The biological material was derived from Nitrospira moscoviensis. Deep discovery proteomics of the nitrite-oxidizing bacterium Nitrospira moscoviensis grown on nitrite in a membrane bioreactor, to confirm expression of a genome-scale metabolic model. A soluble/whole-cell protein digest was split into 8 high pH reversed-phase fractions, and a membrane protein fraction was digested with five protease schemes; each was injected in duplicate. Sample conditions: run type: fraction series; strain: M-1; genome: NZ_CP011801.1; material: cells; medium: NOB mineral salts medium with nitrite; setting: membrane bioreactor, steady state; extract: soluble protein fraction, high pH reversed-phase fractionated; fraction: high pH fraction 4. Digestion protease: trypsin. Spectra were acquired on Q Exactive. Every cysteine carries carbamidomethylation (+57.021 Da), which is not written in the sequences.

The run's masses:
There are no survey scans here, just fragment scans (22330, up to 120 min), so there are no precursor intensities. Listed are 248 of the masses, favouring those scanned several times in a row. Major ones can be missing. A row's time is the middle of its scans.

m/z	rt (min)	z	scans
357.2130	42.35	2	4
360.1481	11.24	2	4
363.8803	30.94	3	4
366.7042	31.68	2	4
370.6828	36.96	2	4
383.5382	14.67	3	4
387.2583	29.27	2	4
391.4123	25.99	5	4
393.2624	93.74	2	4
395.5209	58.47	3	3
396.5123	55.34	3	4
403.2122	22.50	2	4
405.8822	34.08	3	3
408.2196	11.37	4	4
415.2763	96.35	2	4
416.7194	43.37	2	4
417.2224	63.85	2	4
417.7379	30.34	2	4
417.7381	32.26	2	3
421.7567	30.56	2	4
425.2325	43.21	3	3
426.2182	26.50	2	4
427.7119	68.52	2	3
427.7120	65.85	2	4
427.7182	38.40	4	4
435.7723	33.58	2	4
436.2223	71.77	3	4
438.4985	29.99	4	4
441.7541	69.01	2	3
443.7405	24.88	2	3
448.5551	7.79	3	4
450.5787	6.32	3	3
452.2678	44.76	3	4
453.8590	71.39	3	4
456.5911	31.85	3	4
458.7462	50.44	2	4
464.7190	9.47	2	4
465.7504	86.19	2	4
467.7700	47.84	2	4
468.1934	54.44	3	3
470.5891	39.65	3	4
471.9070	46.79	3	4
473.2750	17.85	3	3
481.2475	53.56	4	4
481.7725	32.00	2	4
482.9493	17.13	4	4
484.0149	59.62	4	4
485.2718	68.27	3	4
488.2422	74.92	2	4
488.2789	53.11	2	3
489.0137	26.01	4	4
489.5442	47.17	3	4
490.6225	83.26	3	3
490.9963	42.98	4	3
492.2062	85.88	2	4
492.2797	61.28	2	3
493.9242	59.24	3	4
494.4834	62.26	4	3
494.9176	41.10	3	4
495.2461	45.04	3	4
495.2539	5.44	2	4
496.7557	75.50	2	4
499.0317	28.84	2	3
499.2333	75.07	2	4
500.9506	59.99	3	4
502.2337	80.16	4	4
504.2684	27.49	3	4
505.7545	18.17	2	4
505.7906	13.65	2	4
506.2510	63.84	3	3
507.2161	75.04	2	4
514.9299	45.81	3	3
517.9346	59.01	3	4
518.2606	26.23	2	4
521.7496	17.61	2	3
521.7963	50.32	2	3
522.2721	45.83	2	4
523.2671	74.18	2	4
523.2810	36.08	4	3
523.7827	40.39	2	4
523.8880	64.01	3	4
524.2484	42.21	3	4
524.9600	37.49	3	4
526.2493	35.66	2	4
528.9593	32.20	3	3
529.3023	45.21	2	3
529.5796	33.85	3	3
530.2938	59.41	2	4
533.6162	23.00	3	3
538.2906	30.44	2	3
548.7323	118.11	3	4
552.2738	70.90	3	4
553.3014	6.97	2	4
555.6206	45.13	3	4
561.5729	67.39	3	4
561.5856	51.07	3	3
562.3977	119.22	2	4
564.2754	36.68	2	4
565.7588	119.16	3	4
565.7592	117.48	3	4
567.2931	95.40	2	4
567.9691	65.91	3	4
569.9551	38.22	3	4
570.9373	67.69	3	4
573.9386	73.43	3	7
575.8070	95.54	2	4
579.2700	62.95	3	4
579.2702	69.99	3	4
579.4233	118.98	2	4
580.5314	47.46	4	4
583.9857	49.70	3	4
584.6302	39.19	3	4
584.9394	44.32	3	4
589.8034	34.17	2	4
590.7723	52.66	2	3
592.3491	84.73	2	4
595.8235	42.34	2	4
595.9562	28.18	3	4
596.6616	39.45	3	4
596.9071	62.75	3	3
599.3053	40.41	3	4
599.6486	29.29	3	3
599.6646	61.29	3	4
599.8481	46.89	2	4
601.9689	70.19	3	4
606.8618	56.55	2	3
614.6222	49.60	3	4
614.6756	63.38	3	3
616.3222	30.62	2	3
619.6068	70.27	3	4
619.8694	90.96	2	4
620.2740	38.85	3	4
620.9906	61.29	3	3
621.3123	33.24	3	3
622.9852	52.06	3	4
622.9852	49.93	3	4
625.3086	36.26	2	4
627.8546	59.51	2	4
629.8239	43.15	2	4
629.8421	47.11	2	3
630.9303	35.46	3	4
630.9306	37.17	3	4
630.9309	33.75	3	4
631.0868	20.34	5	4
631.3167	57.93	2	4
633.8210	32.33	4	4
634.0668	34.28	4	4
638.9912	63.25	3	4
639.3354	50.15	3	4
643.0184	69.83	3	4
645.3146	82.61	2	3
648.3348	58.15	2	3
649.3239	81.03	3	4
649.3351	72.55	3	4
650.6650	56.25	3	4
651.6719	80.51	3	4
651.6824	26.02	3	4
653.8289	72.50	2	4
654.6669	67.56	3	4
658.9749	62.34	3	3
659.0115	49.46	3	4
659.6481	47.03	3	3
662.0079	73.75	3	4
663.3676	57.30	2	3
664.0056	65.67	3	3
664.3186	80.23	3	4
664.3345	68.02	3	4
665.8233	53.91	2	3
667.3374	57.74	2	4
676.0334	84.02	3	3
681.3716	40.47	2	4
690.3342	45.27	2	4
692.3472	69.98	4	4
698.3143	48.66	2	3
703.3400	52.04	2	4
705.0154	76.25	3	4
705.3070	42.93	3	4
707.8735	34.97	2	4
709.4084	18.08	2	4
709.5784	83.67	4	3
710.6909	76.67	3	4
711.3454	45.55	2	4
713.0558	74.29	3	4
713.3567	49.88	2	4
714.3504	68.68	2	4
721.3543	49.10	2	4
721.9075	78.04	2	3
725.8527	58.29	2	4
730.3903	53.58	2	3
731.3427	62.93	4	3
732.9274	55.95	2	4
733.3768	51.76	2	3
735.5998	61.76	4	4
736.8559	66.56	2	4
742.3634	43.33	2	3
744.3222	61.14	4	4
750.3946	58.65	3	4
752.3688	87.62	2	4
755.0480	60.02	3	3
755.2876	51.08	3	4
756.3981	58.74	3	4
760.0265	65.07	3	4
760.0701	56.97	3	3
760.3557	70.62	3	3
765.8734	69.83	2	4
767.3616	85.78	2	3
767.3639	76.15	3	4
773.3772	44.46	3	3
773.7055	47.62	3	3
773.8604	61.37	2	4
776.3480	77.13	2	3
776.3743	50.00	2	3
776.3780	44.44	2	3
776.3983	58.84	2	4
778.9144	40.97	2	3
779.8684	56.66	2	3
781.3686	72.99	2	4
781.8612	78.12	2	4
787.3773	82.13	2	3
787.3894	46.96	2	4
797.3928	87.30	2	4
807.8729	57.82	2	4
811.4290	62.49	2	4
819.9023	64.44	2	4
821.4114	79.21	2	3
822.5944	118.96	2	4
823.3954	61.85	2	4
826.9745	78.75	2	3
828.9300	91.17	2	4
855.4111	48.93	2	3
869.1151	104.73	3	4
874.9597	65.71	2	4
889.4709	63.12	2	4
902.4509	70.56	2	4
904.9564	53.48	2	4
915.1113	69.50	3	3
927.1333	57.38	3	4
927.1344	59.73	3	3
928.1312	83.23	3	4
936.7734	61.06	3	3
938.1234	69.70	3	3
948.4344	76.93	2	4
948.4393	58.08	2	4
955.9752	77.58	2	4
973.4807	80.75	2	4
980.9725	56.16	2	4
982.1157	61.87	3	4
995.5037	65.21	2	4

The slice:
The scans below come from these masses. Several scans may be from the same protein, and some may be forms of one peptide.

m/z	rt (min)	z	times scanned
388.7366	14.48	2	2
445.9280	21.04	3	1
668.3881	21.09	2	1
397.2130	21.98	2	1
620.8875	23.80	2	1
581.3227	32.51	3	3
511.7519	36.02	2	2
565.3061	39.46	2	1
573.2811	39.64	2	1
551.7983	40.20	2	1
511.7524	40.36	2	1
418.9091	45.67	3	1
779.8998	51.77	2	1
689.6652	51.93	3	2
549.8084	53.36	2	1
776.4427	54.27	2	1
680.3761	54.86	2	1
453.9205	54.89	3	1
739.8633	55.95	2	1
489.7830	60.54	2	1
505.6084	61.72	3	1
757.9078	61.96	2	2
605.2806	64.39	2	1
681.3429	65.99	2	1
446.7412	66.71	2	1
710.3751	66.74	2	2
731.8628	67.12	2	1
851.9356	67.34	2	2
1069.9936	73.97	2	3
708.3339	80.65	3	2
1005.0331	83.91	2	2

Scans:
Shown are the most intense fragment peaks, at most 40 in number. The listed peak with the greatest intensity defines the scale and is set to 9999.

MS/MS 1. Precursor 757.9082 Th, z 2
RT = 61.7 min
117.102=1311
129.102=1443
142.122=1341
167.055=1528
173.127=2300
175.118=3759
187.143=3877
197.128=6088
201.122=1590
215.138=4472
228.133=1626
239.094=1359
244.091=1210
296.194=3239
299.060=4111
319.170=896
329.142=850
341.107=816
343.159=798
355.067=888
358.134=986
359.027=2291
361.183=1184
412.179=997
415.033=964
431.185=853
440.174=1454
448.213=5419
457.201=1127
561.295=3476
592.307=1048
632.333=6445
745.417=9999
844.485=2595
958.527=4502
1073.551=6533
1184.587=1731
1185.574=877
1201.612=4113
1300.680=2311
Identified fragments: 175.118 [y1], 361.183 [y3], 448.213 [y4], 561.295 [y5], 632.333 [y6], 745.417 [y7], 844.485 [y8], 958.527 [y9], 1073.551 [y10], 1201.612 [y11], 1300.680 [y12], 215.138 [b2], 431.185 [y4-NH3], 1184.587 [y11-NH3], 592.307 [y11-H2O^2+], 197.128 [b2-H2O], 296.194 [b3-H2O], 187.143 [a2], 173.127 [internal TV-CO], 201.122 [internal TV], 228.133 [internal VQ], 244.091 [internal QD], 329.142 [internal DNV], 343.159 [internal VQD], 358.134 [internal QDN], 457.201 [internal VQDN]
Possible identities: {"ITVQDNVLAISGER": "99%"}
Protein: Heat shock protein, Hsp20 family (NITMOv2_3932, A0A0K2GI74)

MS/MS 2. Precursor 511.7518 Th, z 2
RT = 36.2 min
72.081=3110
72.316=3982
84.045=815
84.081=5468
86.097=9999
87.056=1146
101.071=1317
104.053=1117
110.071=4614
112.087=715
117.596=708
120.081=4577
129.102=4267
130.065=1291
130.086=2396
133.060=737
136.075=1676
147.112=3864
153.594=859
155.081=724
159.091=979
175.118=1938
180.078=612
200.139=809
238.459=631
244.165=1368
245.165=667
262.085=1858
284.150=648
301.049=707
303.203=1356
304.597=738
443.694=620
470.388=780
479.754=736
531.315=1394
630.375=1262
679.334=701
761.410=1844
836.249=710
Identified fragments: 147.112 [y1], 303.203 [y3], 531.315 [y5], 630.375 [y6], 761.410 [y7], 262.085 [b3], 129.102 [y1-H2O], 130.086 [y1-NH3], 87.056 [a2], 479.754 [precursor-CH4SO^2+], 72.081 [immonium V], 84.081 [immonium K-NH3], 86.097 [immonium L/I], 104.053 [immonium M]
Possible identities: {"GGM[Oxidation]MVDIGVK": "98%"}
Protein: Small ribosomal subunit protein bS1 (rpsA, A0A0K2G782)

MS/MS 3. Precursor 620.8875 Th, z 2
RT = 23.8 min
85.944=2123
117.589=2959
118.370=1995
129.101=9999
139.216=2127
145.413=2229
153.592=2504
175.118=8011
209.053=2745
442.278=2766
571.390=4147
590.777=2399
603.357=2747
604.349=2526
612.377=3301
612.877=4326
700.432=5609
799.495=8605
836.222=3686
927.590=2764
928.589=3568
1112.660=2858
Identified fragments: 175.118 [y1], 571.390 [y5], 700.432 [y6], 799.495 [y7], 927.590 [y8], 1112.660 [y10], 442.278 [b4], 612.377 [precursor-NH3^2+], 612.877 [precursor-NH3^2+ 13C]
Possible identities: {"KGQKVEAIVLR": "99%"}
Protein: Small ribosomal subunit protein bS1 (rpsA, A0A0K2G782)

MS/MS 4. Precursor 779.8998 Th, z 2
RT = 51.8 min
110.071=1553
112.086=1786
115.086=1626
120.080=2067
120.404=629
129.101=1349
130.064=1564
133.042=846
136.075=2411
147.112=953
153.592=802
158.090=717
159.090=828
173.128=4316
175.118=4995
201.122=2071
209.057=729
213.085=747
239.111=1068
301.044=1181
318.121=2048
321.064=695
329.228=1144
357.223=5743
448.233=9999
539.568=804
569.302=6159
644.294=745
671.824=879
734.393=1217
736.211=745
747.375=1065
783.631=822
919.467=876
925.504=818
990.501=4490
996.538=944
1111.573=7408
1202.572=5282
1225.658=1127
Identified fragments: 175.118 [y1], 448.233 [y3], 747.375 [y6], 919.467 [y8], 990.501 [y9], 1202.572 [y11], 201.122 [b2], 357.223 [b3], 569.302 [b5], 925.504 [b9], 996.538 [b10], 1111.573 [b11], 158.090 [y1-NH3], 318.121 [y2-NH3], 173.128 [a2], 329.228 [a3], 213.085 [internal PD], 112.086 [immonium R-NH3], 133.042 [immonium C(cam)]
Possible identities: {"SIRPDATAIADLCR": "99%"}
Protein: Putative isomerase (yddE, A0A0K2GC12)

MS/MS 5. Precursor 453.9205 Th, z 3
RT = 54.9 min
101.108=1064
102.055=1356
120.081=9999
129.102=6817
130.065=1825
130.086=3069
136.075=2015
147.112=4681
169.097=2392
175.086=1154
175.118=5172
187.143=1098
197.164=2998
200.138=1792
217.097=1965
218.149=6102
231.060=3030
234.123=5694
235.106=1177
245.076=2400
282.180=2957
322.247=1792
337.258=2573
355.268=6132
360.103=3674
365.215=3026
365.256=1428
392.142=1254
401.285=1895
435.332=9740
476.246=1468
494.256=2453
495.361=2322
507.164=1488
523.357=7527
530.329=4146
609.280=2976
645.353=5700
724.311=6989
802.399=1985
Identified fragments: 147.112 [y1], 218.149 [y2], 365.215 [y3], 494.256 [y4], 609.280 [y5], 724.311 [y6], 355.268 [b3], 523.357 [b5], 129.102 [y1-H2O], 130.086 [y1-NH3], 200.138 [y2-H2O], 476.246 [y4-H2O], 337.258 [b3-H2O], 101.108 [a1], 495.361 [a5], 169.097 [internal PA], 231.060 [internal DD], 245.076 [internal DE], 282.180 [internal LPA], 360.103 [internal DDE], 392.142 [internal DEF], 102.055 [immonium E], 120.081 [immonium F]
Possible identities: {"KILPALDDEFAK": "99%"}
Protein: Trigger factor (tig, A0A0K2G6S9)

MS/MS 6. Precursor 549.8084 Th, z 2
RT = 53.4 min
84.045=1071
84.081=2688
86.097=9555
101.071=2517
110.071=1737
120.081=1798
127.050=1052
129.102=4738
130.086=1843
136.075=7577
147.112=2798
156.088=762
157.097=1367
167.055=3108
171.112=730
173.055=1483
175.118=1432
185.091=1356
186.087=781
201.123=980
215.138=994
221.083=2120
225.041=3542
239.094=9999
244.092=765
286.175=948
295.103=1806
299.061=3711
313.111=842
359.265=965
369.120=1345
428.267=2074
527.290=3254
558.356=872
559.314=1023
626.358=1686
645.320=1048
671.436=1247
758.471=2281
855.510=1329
Identified fragments: 147.112 [y1], 359.265 [y3], 558.356 [y5], 671.436 [y6], 758.471 [y7], 428.267 [y8^2+], 173.055 [b2], 244.092 [b3], 129.102 [y1-H2O], 130.086 [y1-NH3], 84.045 [immonium Q-NH3], 84.081 [immonium K-NH3], 86.097 [immonium L/I], 101.071 [immonium Q]
Possible identities: {"GDAPSLAQVLK": "99%"}
Protein: D-alanine--D-alanine ligase (ddlB, A0A0K2G7W2)

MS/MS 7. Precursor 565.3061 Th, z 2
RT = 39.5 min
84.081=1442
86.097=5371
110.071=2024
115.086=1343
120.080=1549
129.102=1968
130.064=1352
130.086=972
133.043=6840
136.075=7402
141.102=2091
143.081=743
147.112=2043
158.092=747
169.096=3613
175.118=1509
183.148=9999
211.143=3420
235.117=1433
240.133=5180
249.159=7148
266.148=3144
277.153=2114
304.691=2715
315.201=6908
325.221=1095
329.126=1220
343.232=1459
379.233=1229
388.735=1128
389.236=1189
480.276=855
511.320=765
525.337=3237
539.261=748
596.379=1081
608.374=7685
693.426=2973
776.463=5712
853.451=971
Identified fragments: 147.112 [y1], 315.201 [y3], 525.337 [y5], 596.379 [y6], 693.426 [y7], 853.451 [y8], 277.153 [b2], 129.102 [y1-H2O], 130.086 [y1-NH3], 249.159 [a2], 266.148 [internal PAP], 329.126 [internal CPA], 379.233 [internal PAPL], 84.081 [immonium K-NH3], 86.097 [immonium L/I], 133.043 [immonium C(cam)], 136.075 [immonium Y]
Possible identities: {"YLCPAPLPAK": "99%"}
Protein: D-alanine--D-alanine ligase (ddlB, A0A0K2G7W2)

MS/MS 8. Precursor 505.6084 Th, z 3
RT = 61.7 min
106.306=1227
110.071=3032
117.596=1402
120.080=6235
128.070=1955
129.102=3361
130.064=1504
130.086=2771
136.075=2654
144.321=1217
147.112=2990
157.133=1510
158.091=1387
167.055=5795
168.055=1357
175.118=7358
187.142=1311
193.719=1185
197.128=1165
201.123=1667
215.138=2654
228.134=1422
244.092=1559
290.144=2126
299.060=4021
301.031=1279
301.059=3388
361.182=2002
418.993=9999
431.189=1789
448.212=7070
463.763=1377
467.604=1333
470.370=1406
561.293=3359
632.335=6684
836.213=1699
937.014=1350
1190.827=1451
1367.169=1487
Same neutral mass as scan 1, in a different charge state and at about the same time. Shared peaks include that scan's b2, y1, y3, y4, y5 and y6.
Identified fragments: 175.118 [y1], 361.182 [y3], 448.212 [y4], 561.293 [y5], 632.335 [y6], 215.138 [b2], 158.091 [y1-NH3], 431.189 [y4-NH3], 197.128 [b2-H2O], 187.142 [a2]
Possible identities: {"ITVQDNVLAISGER": "90%"}
Protein: Heat shock protein, Hsp20 family (NITMOv2_3932, A0A0K2GI74)

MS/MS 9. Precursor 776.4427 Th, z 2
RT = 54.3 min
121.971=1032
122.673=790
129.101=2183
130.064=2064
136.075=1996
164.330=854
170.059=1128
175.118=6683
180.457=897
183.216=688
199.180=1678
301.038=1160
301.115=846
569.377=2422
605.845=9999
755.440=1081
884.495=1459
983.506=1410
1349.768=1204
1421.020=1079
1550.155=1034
Identified fragments: 175.118 [y1], 569.377 [y5], 755.440 [y7], 884.495 [y8], 605.845 [y11^2+], 983.506 [b9], 199.180 [a2]
Possible identities: {"ILDGLREGEPVVVR": "90%"}
Protein: Putative Heavy metal efflux system, membrane fusion protein (NITMOv2_2615, A0A0K2GDK0)

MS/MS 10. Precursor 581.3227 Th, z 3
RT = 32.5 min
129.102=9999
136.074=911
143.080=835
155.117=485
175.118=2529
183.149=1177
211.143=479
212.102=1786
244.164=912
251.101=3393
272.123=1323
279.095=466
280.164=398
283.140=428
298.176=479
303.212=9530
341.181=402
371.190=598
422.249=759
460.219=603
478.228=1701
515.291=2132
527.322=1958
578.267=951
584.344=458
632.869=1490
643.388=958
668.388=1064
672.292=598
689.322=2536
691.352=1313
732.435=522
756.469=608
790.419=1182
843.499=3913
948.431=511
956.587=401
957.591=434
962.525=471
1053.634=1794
Identified fragments: 175.118 [y1], 303.212 [y2], 515.291 [y4], 643.388 [y5], 756.469 [y6], 843.499 [y7], 422.249 [y7^2+], 956.587 [y8], 1053.634 [y9], 527.322 [y9^2+], 584.344 [y10^2+], 632.869 [y11^2+], 668.388 [y12^2+], 732.435 [y13^2+], 279.095 [b2], 478.228 [b4], 689.322 [b6], 460.219 [b4-H2O], 672.292 [b6-NH3], 251.101 [a2], 183.149 [internal PI-CO], 211.143 [internal PI], 212.102 [internal PN], 280.164 [internal PIS-H2O], 283.140 [internal APN], 298.176 [internal PIS], 341.181 [internal KPD], 136.074 [immonium Y], 957.591 [y8 13C]
Possible identities: {"DYKAPNPISLKPDKR": "99%"}
Protein: Trigger factor (tig, A0A0K2G6S9)

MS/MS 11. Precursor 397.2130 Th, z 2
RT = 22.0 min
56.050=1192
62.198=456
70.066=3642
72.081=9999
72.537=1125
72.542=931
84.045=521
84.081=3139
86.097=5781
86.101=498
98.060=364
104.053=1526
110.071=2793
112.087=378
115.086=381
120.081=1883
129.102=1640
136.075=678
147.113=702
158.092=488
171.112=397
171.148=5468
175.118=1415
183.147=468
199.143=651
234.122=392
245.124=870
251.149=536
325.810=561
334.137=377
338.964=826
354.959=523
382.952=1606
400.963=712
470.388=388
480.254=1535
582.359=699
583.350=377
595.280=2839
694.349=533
Identified fragments: 175.118 [y1], 480.254 [y4], 595.280 [y5], 694.349 [y6], 199.143 [b2], 158.092 [y1-NH3], 245.124 [y2-NH3], 171.148 [a2], 334.137 [internal DAF], 72.081 [immonium V], 112.087 [immonium R-NH3], 120.081 [immonium F]
Possible identities: {"VVDAFSR": "98%"}
Protein: GTP cyclohydrolase 1 (folE, A0A0K2GHX1)

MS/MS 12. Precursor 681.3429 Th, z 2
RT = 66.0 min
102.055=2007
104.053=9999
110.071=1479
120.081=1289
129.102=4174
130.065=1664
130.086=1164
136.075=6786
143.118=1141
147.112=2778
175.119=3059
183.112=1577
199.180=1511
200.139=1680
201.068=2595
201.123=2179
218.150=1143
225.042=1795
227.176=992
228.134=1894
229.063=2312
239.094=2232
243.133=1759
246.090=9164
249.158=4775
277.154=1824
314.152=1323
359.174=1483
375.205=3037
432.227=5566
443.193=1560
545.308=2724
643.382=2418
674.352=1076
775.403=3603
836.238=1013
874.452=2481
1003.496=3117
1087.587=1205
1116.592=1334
Identified fragments: 147.112 [y1], 375.205 [y3], 432.227 [y4], 545.308 [y5], 674.352 [y6], 775.403 [y7], 1116.592 [y10], 246.090 [b2], 359.174 [b3], 129.102 [y1-H2O], 130.086 [y1-NH3], 229.063 [b2-NH3], 183.112 [internal VT-H2O], 200.139 [internal NL-CO], 201.123 [internal VT], 228.134 [internal NL], 243.133 [internal LE], 102.055 [immonium E], 104.053 [immonium M]
Possible identities: {"MNLEVTELGPMK": "99%"}
Protein: Trigger factor (tig, A0A0K2G6S9)

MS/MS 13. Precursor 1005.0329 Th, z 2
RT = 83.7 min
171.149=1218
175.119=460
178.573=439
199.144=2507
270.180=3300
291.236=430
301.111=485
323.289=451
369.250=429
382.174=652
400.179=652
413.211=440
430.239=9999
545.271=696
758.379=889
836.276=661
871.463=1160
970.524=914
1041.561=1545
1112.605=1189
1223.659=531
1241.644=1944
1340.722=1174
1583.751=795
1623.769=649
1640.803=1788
Identified fragments: 175.119 [y1], 430.239 [y4], 545.271 [y5], 758.379 [y7], 871.463 [y8], 970.524 [y9], 1041.561 [y10], 1112.605 [y11], 1241.644 [y12], 1340.722 [y13], 1640.803 [y16], 199.144 [b2], 270.180 [b3], 369.250 [b4], 413.211 [y4-NH3], 1223.659 [y12-H2O], 1623.769 [y16-NH3], 171.149 [a2], 400.179 [internal VGDQ]
Possible identities: {"VVAVGDQVEAAVLNVDPASR": "99%"}
Protein: Small ribosomal subunit protein bS1 (rpsA, A0A0K2G782)

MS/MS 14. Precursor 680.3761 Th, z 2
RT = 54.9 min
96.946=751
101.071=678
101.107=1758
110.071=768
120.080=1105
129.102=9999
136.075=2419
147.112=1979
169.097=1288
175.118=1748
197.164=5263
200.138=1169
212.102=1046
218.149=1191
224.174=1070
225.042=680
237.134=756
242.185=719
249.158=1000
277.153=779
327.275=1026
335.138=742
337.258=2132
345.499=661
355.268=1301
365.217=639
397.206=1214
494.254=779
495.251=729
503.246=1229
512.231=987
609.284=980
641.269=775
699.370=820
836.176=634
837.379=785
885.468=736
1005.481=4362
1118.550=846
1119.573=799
Same neutral mass as scan 5, in a different charge state and at about the same time. Shared peaks include that scan's b3, y1, y2, y3, y4 and y5.
Identified fragments: 147.112 [y1], 218.149 [y2], 365.217 [y3], 494.254 [y4], 609.284 [y5], 1005.481 [y9], 503.246 [y9^2+], 242.185 [b2], 355.268 [b3], 129.102 [y1-H2O], 200.138 [y2-H2O], 224.174 [b2-H2O], 337.258 [b3-H2O], 101.107 [a1], 327.275 [a3], 397.206 [internal PALD], 512.231 [internal PALDD], 120.080 [immonium F]
Possible identities: {"KILPALDDEFAK": "99%"}
Protein: Trigger factor (tig, A0A0K2G6S9)

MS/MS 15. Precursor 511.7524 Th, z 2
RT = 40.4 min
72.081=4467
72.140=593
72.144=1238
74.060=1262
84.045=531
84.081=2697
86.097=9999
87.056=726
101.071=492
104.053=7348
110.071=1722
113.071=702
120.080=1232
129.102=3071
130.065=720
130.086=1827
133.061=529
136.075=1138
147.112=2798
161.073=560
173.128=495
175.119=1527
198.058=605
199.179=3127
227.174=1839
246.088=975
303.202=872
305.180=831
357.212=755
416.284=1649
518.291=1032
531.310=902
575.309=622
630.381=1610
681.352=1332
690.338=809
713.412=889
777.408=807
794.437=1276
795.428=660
Same precursor as scan 2, but 4 min later. A modification may sit on another residue here, which would move the fragments between the two sites. The peaks in common include that scan's y1, y3, y5 and y6.
Identified fragments: 147.112 [y1], 303.202 [y3], 416.284 [y4], 531.310 [y5], 630.381 [y6], 777.408 [y7], 246.088 [b3], 129.102 [y1-H2O], 130.086 [y1-NH3], 713.412 [y7-CH4SO], 87.056 [a2], 72.081 [immonium V], 84.081 [immonium K-NH3], 86.097 [immonium L/I], 104.053 [immonium M]
Possible identities: {"GGMM[Oxidation]VDIGVK": "99%"}
Protein: Small ribosomal subunit protein bS1 (rpsA, A0A0K2G782)

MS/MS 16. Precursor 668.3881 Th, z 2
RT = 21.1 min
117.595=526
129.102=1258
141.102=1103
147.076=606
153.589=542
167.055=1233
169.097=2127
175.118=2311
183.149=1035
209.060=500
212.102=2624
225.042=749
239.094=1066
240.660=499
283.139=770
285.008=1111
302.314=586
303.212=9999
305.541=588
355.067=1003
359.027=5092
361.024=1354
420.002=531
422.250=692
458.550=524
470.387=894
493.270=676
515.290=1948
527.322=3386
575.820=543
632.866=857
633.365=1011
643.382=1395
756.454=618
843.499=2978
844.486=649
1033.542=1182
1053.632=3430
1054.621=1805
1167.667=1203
Compared with scan 10, the neutral mass is about 406.18 Da lighter. Shared peaks include scan 10's y4, y5, y6, y7, y7^2+, y9, y9^2+ and y11^2+. Moved by the same mass: scan 10's b6 to 283.139 (b3 here).
Identified fragments: 175.118 [y1], 303.212 [y2], 515.290 [y4], 643.382 [y5], 756.454 [y6], 843.499 [y7], 422.250 [y7^2+], 1053.632 [y9], 527.322 [y9^2+], 1167.667 [y10], 632.866 [y11^2+], 169.097 [b2], 283.139 [b3], 493.270 [b5], 1033.542 [b10], 575.820 [y10-NH3^2+], 141.102 [a2], 212.102 [internal PN], 633.365 [y11^2+ 13C]
Possible identities: {"APNPISLKPDKR": "99%"}
Protein: Trigger factor (tig, A0A0K2G6S9)

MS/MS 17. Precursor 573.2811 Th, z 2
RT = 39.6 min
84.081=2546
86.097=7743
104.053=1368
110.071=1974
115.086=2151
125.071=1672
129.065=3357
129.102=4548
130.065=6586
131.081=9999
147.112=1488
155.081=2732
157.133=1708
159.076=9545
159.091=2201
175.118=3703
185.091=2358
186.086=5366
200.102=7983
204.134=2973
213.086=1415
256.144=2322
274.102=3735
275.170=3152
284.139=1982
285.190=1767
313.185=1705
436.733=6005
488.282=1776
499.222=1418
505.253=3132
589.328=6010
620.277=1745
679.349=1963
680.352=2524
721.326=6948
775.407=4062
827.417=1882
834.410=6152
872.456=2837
Identified fragments: 147.112 [y1], 204.134 [y2], 275.170 [y3], 488.282 [y5], 589.328 [y6], 775.407 [y7], 872.456 [y8], 436.733 [y8^2+], 159.076 [b2], 274.102 [b3], 129.102 [y1-H2O], 131.081 [a2], 84.081 [immonium K-NH3], 159.091 [immonium W]
Possible identities: {"SADPWTNVAGK": "99%"}
Protein: Small ribosomal subunit protein bS1 (rpsA, A0A0K2G782)

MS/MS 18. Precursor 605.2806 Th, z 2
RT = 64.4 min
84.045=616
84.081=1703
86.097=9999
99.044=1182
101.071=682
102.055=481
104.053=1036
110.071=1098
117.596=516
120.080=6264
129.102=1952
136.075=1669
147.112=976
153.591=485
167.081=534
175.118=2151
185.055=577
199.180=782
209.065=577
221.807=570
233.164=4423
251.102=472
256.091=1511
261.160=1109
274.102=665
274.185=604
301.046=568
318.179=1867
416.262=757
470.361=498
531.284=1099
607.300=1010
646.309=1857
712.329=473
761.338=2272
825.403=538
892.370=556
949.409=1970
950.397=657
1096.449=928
Identified fragments: 175.118 [y1], 416.262 [y3], 531.284 [y4], 646.309 [y5], 761.338 [y6], 892.370 [y7], 949.409 [y8], 1096.449 [y9], 261.160 [b2], 318.179 [b3], 233.164 [a2], 84.045 [immonium Q-NH3], 86.097 [immonium L/I], 101.071 [immonium Q], 104.053 [immonium M], 120.080 [immonium F]
Possible identities: {"LFGMN[Deamidated]DDQIR": "99%"}
Protein: Putative Heavy metal efflux system, membrane fusion protein (NITMOv2_2615, A0A0K2GDK0)

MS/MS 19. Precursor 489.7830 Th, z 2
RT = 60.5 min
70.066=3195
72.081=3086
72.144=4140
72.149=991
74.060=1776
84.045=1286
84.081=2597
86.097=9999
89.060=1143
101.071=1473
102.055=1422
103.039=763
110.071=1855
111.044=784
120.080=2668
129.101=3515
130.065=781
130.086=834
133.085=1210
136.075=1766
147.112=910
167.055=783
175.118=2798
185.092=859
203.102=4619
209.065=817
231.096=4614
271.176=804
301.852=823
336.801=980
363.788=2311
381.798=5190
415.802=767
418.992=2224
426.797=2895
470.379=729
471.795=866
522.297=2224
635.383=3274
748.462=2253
Identified fragments: 175.118 [y1], 522.297 [y4], 635.383 [y5], 748.462 [y6], 231.096 [b2], 271.176 [y2-NH3], 74.060 [a1], 203.102 [a2], 84.045 [immonium E-H2O], 86.097 [immonium L/I], 102.055 [immonium E], 136.075 [immonium Y]
Possible identities: {"TEILAYLR": "99%"}
Protein: Haemolysin-type calcium binding-related domain-containing protein (NITMOv2_1155, A0A0K2G9D8)

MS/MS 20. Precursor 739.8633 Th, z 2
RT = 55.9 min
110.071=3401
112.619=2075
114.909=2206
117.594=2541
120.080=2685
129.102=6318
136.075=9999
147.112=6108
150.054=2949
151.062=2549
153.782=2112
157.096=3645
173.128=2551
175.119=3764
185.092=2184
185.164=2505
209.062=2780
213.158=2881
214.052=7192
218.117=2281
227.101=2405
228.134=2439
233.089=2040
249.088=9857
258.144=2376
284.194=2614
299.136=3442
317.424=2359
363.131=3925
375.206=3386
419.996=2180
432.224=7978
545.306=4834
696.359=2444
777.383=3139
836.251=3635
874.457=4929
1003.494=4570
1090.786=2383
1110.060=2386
Against scan 12, this peptide measures about 117.04 Da heavier. The peaks in common include that scan's y1, y3, y4 and y5. Moved by the same mass: that scan's b2 to 363.131 (b3 here).
Identified fragments: 147.112 [y1], 375.206 [y3], 432.224 [y4], 545.306 [y5], 874.457 [y8], 1003.494 [y9], 249.088 [b2], 363.131 [b3], 129.102 [y1-H2O], 185.092 [b2-CH4SO]
Possible identities: {"TM[Oxidation]NLEVTELGPMK": "99%"}
Protein: Trigger factor (tig, A0A0K2G6S9)

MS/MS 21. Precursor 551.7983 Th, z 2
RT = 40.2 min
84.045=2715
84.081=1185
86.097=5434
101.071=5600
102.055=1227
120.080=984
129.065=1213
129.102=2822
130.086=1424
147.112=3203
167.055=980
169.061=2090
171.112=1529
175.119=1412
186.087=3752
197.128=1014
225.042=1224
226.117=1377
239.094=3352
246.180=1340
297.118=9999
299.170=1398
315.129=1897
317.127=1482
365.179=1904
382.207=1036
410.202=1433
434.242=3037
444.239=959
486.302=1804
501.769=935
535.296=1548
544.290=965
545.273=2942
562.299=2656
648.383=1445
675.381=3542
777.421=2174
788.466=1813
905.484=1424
Identified fragments: 147.112 [y1], 246.180 [y2], 434.242 [y4], 562.299 [y5], 675.381 [y6], 788.466 [y7], 315.129 [b3], 129.102 [y1-H2O], 130.086 [y1-NH3], 545.273 [y5-NH3], 169.061 [b2-H2O], 297.118 [b3-H2O], 410.202 [b4-H2O], 102.055 [a1], 186.087 [internal GQ], 299.170 [internal GQL], 317.127 [internal QGM], 84.045 [immonium E-H2O], 84.081 [immonium K-NH3], 86.097 [immonium L/I], 101.071 [immonium Q]
Possible identities: {"EGQLIQGMVK": "99%"}
Protein: Small ribosomal subunit protein bS1 (rpsA, A0A0K2G782)
Probable co-eluting peptide: TPQELFVNR [z=2] - 175.119 [y1], 535.296 [y4], 648.383 [y5], 777.421 [y6], 905.484 [y7]

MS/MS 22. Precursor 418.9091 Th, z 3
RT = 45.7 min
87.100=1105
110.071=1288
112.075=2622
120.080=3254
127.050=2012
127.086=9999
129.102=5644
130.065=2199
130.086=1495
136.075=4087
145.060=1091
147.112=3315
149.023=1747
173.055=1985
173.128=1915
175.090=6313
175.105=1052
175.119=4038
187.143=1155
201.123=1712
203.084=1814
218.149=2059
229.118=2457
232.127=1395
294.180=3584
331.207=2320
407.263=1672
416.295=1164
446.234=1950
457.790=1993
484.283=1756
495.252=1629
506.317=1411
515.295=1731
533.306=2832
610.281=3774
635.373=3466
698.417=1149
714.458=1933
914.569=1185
Compared with scan 6, the neutral mass is about 156.10 Da heavier. Shared peaks include that scan's b2. Shifted by that mass, divided by the ion's charge: that scan's y5 to 714.458 (y6 here), y7 to 914.569 (y8 here), y8^2+ to 506.317 (y9^2+ here).
Identified fragments: 175.119 [y1], 416.295 [y3], 714.458 [y6], 914.569 [y8], 457.790 [y8^2+], 506.317 [y9^2+], 173.055 [b2], 145.060 [a2]
Possible identities: {"GDAPSLAQVLKR": "90%"}
Protein: D-alanine--D-alanine ligase (ddlB, A0A0K2G7W2)
Probable co-eluting peptide: LRDVITIDGVR [z=3] - 331.207 [y3], 446.234 [y4], 484.283 [b4], 698.417 [b6]

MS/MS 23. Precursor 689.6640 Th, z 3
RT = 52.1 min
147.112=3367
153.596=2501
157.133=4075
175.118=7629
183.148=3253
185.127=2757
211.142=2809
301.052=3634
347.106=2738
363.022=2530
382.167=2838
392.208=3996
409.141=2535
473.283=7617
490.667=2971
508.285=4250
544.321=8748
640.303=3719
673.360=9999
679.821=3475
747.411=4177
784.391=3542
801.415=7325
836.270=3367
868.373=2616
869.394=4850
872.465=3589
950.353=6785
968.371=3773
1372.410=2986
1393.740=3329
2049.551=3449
Identified fragments: nothing assigned
Possible identities: unassigned

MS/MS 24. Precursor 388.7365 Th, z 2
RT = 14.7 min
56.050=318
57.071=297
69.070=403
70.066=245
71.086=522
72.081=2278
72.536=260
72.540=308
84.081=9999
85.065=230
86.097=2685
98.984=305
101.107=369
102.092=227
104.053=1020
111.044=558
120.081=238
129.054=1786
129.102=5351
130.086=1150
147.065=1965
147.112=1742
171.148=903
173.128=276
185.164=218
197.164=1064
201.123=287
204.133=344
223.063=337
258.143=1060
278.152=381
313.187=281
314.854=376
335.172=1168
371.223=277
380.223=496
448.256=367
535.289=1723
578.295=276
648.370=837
Identified fragments: 147.112 [y1], 278.152 [y2], 335.172 [y3], 448.256 [y4], 535.289 [y5], 648.370 [y6], 129.102 [y1-H2O], 130.086 [y1-NH3], 101.107 [a1], 380.223 [precursor-NH3^2+], 258.143 [internal SLG], 84.081 [immonium K-NH3], 86.097 [immonium L/I], 104.053 [immonium M]
Possible identities: {"KISLGMK": "99%"}
Protein: Small ribosomal subunit protein bS1 (rpsA, A0A0K2G782)

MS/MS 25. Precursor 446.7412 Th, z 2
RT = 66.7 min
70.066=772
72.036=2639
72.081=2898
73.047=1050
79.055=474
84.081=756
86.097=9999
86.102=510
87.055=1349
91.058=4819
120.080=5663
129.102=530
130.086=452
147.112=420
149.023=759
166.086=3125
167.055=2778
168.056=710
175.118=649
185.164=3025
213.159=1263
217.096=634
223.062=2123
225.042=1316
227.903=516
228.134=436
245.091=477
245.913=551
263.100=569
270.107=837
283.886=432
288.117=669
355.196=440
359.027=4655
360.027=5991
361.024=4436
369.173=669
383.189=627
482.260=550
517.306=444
Identified fragments: 166.086 [y1], 213.159 [b2], 263.100 [y2-NH3], 482.260 [b5-H2O], 185.164 [a2], 270.107 [internal EGT-H2O], 288.117 [internal EGT], 72.081 [immonium V], 86.097 [immonium L/I], 87.055 [immonium N], 120.080 [immonium F]
Possible identities: {"VIEGTLNF": "30%", "another sequence or form": "70%"}
Protein: Putative isomerase (yddE, A0A0K2GC12), if the peptide is right

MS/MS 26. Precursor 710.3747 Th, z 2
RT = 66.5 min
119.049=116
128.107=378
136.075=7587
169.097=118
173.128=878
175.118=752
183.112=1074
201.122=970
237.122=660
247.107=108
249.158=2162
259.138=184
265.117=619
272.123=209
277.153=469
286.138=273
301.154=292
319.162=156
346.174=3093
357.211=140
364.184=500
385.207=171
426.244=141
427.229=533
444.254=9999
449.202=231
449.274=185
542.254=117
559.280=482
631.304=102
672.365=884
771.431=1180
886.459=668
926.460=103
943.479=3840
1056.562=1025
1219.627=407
Identified fragments: 175.118 [y1], 444.254 [y4], 559.280 [y5], 672.365 [y6], 771.431 [y7], 886.459 [y8], 943.479 [y9], 1056.562 [y10], 1219.627 [y11], 201.122 [b2], 364.184 [b3], 259.138 [y2-NH3], 426.244 [y4-H2O], 427.229 [y4-NH3], 542.254 [y5-NH3], 926.460 [y9-NH3], 183.112 [b2-H2O], 346.174 [b3-H2O], 631.304 [b6-H2O], 173.128 [a2], 169.097 [internal PA], 237.122 [internal TY-CO], 247.107 [internal TY-H2O], 249.158 [internal YI-CO], 265.117 [internal TY], 272.123 [internal GDV], 277.153 [internal YI], 286.138 [internal IGD], 385.207 [internal IGDV], 449.202 [internal YIGD], 136.075 [immonium Y]
Possible identities: {"VTYIGDVLDPATR": "99%"}
Protein: Putative Heavy metal efflux system, membrane fusion protein (NITMOv2_2615, A0A0K2GDK0)

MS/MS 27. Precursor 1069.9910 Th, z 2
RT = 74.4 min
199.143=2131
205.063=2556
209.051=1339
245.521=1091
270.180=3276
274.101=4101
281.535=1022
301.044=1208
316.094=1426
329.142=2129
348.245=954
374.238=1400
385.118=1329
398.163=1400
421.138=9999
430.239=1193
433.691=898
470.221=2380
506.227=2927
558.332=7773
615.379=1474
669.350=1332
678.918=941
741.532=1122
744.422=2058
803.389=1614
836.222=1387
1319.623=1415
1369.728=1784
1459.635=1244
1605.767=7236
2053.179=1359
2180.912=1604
Identified fragments: 374.238 [y3], 615.379 [y5], 744.422 [y6], 1605.767 [y14], 803.389 [y14^2+], 274.101 [b3], 421.138 [b4], 470.221 [b5-CH4SO], 398.163 [internal PGDQ]
Possible identities: {"SEGM[Oxidation]IPGDQFSTEELQNLK": "90%"}
Protein: Small ribosomal subunit protein bS1 (rpsA, A0A0K2G782)

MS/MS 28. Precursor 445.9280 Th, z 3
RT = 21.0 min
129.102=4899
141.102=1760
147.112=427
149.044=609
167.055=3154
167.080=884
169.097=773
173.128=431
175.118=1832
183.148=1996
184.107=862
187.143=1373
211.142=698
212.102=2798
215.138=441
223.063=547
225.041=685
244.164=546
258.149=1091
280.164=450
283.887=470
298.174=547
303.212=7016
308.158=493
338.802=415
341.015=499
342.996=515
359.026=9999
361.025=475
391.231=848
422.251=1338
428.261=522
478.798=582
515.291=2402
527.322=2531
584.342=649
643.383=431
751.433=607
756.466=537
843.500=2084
Same neutral mass as scan 16, at another charge and at about the same time. Recurring here: scan 16's y1, y2, y4, y5, y6, y7, y7^2+ and y9^2+.
Identified fragments: 175.118 [y1], 303.212 [y2], 515.291 [y4], 258.149 [y4^2+], 643.383 [y5], 756.466 [y6], 843.500 [y7], 422.251 [y7^2+], 478.798 [y8^2+], 527.322 [y9^2+], 584.342 [y10^2+], 169.097 [b2], 141.102 [a2], 280.164 [internal PIS-H2O], 298.174 [internal PIS]
Possible identities: {"APNPISLKPDKR": "99%"}
Protein: Trigger factor (tig, A0A0K2G6S9)

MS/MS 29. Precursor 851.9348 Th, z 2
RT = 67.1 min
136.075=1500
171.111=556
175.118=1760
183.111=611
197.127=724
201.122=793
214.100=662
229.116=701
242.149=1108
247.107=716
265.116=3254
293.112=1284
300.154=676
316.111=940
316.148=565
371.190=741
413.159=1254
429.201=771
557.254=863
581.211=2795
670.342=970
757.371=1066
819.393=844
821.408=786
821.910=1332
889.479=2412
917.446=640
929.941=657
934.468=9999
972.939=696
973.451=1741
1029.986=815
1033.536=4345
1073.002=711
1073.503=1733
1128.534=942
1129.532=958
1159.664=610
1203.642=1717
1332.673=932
Identified fragments: nothing assigned
Possible identities: unassigned

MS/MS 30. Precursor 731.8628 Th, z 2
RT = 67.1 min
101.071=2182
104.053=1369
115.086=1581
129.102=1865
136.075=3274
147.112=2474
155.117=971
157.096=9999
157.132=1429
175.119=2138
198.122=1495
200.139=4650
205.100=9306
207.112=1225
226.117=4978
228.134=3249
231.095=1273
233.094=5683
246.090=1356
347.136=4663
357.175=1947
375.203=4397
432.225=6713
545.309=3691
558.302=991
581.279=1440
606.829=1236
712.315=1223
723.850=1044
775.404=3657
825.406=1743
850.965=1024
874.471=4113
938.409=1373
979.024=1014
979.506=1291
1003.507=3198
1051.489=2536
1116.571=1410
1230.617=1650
Against scan 20, the neutral mass is about 16.00 Da lighter. Recurring here: scan 20's y1, y3, y4, y5, y8 and y9. Moved by the same mass: that scan's b2 to 233.094, b3 to 347.136.
Identified fragments: 147.112 [y1], 375.203 [y3], 432.225 [y4], 545.309 [y5], 775.404 [y7], 874.471 [y8], 1003.507 [y9], 233.094 [b2], 347.136 [b3], 129.102 [y1-H2O], 205.100 [a2], 200.139 [internal NL-CO], 228.134 [internal NL], 231.095 [internal TE], 246.090 [internal MN], 357.175 [internal NLE], 104.053 [immonium M]
Possible identities: {"TMNLEVTELGPMK": "99%"}
Protein: Trigger factor (tig, A0A0K2G6S9)

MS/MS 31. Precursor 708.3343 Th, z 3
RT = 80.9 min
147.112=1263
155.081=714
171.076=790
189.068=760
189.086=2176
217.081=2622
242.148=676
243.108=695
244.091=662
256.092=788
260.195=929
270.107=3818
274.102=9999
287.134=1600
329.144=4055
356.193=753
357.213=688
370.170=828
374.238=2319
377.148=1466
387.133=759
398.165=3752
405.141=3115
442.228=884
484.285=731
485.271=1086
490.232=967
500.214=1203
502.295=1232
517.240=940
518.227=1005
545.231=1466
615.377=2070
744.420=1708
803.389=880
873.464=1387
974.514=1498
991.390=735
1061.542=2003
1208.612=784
Compared with scan 27, the neutral mass is about 15.99 Da lighter. The peaks in common include that scan's b3, y3, y5, y6 and y14^2+. Shifted by that mass: that scan's b4 to 405.141.
Identified fragments: 147.112 [y1], 260.195 [y2], 374.238 [y3], 502.295 [y4], 615.377 [y5], 744.420 [y6], 873.464 [y7], 974.514 [y8], 1061.542 [y9], 1208.612 [y10], 803.389 [y14^2+], 217.081 [b2], 274.102 [b3], 405.141 [b4], 518.227 [b5], 357.213 [y3-NH3], 484.285 [y4-H2O], 485.271 [y4-NH3], 256.092 [b3-H2O], 387.133 [b4-H2O], 500.214 [b5-H2O], 189.086 [a2], 377.148 [a4], 490.232 [a5], 155.081 [internal PG], 189.068 [internal GM], 242.148 [internal LQ], 243.108 [internal QN], 244.091 [internal DQ], 270.107 [internal PGD], 356.193 [internal LQN], 398.165 [internal PGDQ], 545.231 [internal PGDQF]
Possible identities: {"SEGMIPGDQFSTEELQNLK": "99%"}
Protein: Small ribosomal subunit protein bS1 (rpsA, A0A0K2G782)

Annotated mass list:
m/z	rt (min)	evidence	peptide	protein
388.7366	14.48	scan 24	KISLGMK	rpsA
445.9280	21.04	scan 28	APNPISLKPDKR	tig
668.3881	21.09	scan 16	APNPISLKPDKR	tig
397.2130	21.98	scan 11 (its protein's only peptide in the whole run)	VVDAFSR	folE (rests on one peptide)
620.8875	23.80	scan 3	KGQKVEAIVLR	rpsA
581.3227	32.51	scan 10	DYKAPNPISLKPDKR	tig
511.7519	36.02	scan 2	GGM[Oxidation]MVDIGVK	rpsA
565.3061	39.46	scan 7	YLCPAPLPAK	ddlB
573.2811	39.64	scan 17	SADPWTNVAGK	rpsA
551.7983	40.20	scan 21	EGQLIQGMVK	rpsA
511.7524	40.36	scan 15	GGMM[Oxidation]VDIGVK	rpsA
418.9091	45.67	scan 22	GDAPSLAQVLKR	ddlB
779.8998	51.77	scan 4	SIRPDATAIADLCR	yddE
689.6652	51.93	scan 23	unknown	-
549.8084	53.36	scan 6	GDAPSLAQVLK	ddlB
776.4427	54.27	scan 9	ILDGLREGEPVVVR	Putative Heavy metal efflux system, membrane fusion protein (A0A0K2GDK0)
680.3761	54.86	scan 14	KILPALDDEFAK	tig
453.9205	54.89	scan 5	KILPALDDEFAK	tig
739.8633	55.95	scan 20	TM[Oxidation]NLEVTELGPMK	tig
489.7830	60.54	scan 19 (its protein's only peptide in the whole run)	TEILAYLR	Haemolysin-type calcium binding-related domain-containing protein (A0A0K2G9D8) (rests on one peptide)
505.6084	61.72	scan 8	ITVQDNVLAISGER	Heat shock protein, Hsp20 family (A0A0K2GI74)
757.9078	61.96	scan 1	ITVQDNVLAISGER	Heat shock protein, Hsp20 family (A0A0K2GI74)
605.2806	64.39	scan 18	LFGMN[Deamidated]DDQIR	Putative Heavy metal efflux system, membrane fusion protein (A0A0K2GDK0)
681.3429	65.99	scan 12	MNLEVTELGPMK	tig
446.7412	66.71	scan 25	VIEGTLNF (only a guess)	yddE, if the peptide is right
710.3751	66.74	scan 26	VTYIGDVLDPATR	Putative Heavy metal efflux system, membrane fusion protein (A0A0K2GDK0)
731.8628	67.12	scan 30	TMNLEVTELGPMK	tig
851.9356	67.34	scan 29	unknown	-
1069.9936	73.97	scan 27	SEGM[Oxidation]IPGDQFSTEELQNLK	rpsA
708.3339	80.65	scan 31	SEGMIPGDQFSTEELQNLK	rpsA
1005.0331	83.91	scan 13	VVAVGDQVEAAVLNVDPASR	rpsA

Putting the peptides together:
- Scans 2, 3, 13, 15, 17, 21, 24, 27 and 31: 7 peptides of Small ribosomal subunit protein bS1 (rpsA, A0A0K2G782). These scans cover residues 54-72, 127-136, 199-208, 271-281, 329-355 and 419-429 of its 569 residues.
- Scans 5, 10, 12, 14, 16, 20, 28 and 30: 5 peptides of Trigger factor (tig, A0A0K2G6S9). These scans cover residues 2-14, 123-137 and 254-265 of its 440 residues.
- Scans 6, 7 and 22: 3 peptides of D-alanine--D-alanine ligase (ddlB, A0A0K2G7W2). These scans cover residues 127-138 and 232-241 of its 329 residues.
- Scans 9, 18 and 26: 3 peptides of Putative Heavy metal efflux system, membrane fusion protein (NITMOv2_2615, A0A0K2GDK0). These scans cover residues 224-233, 327-339 and 415-428 of its 442 residues.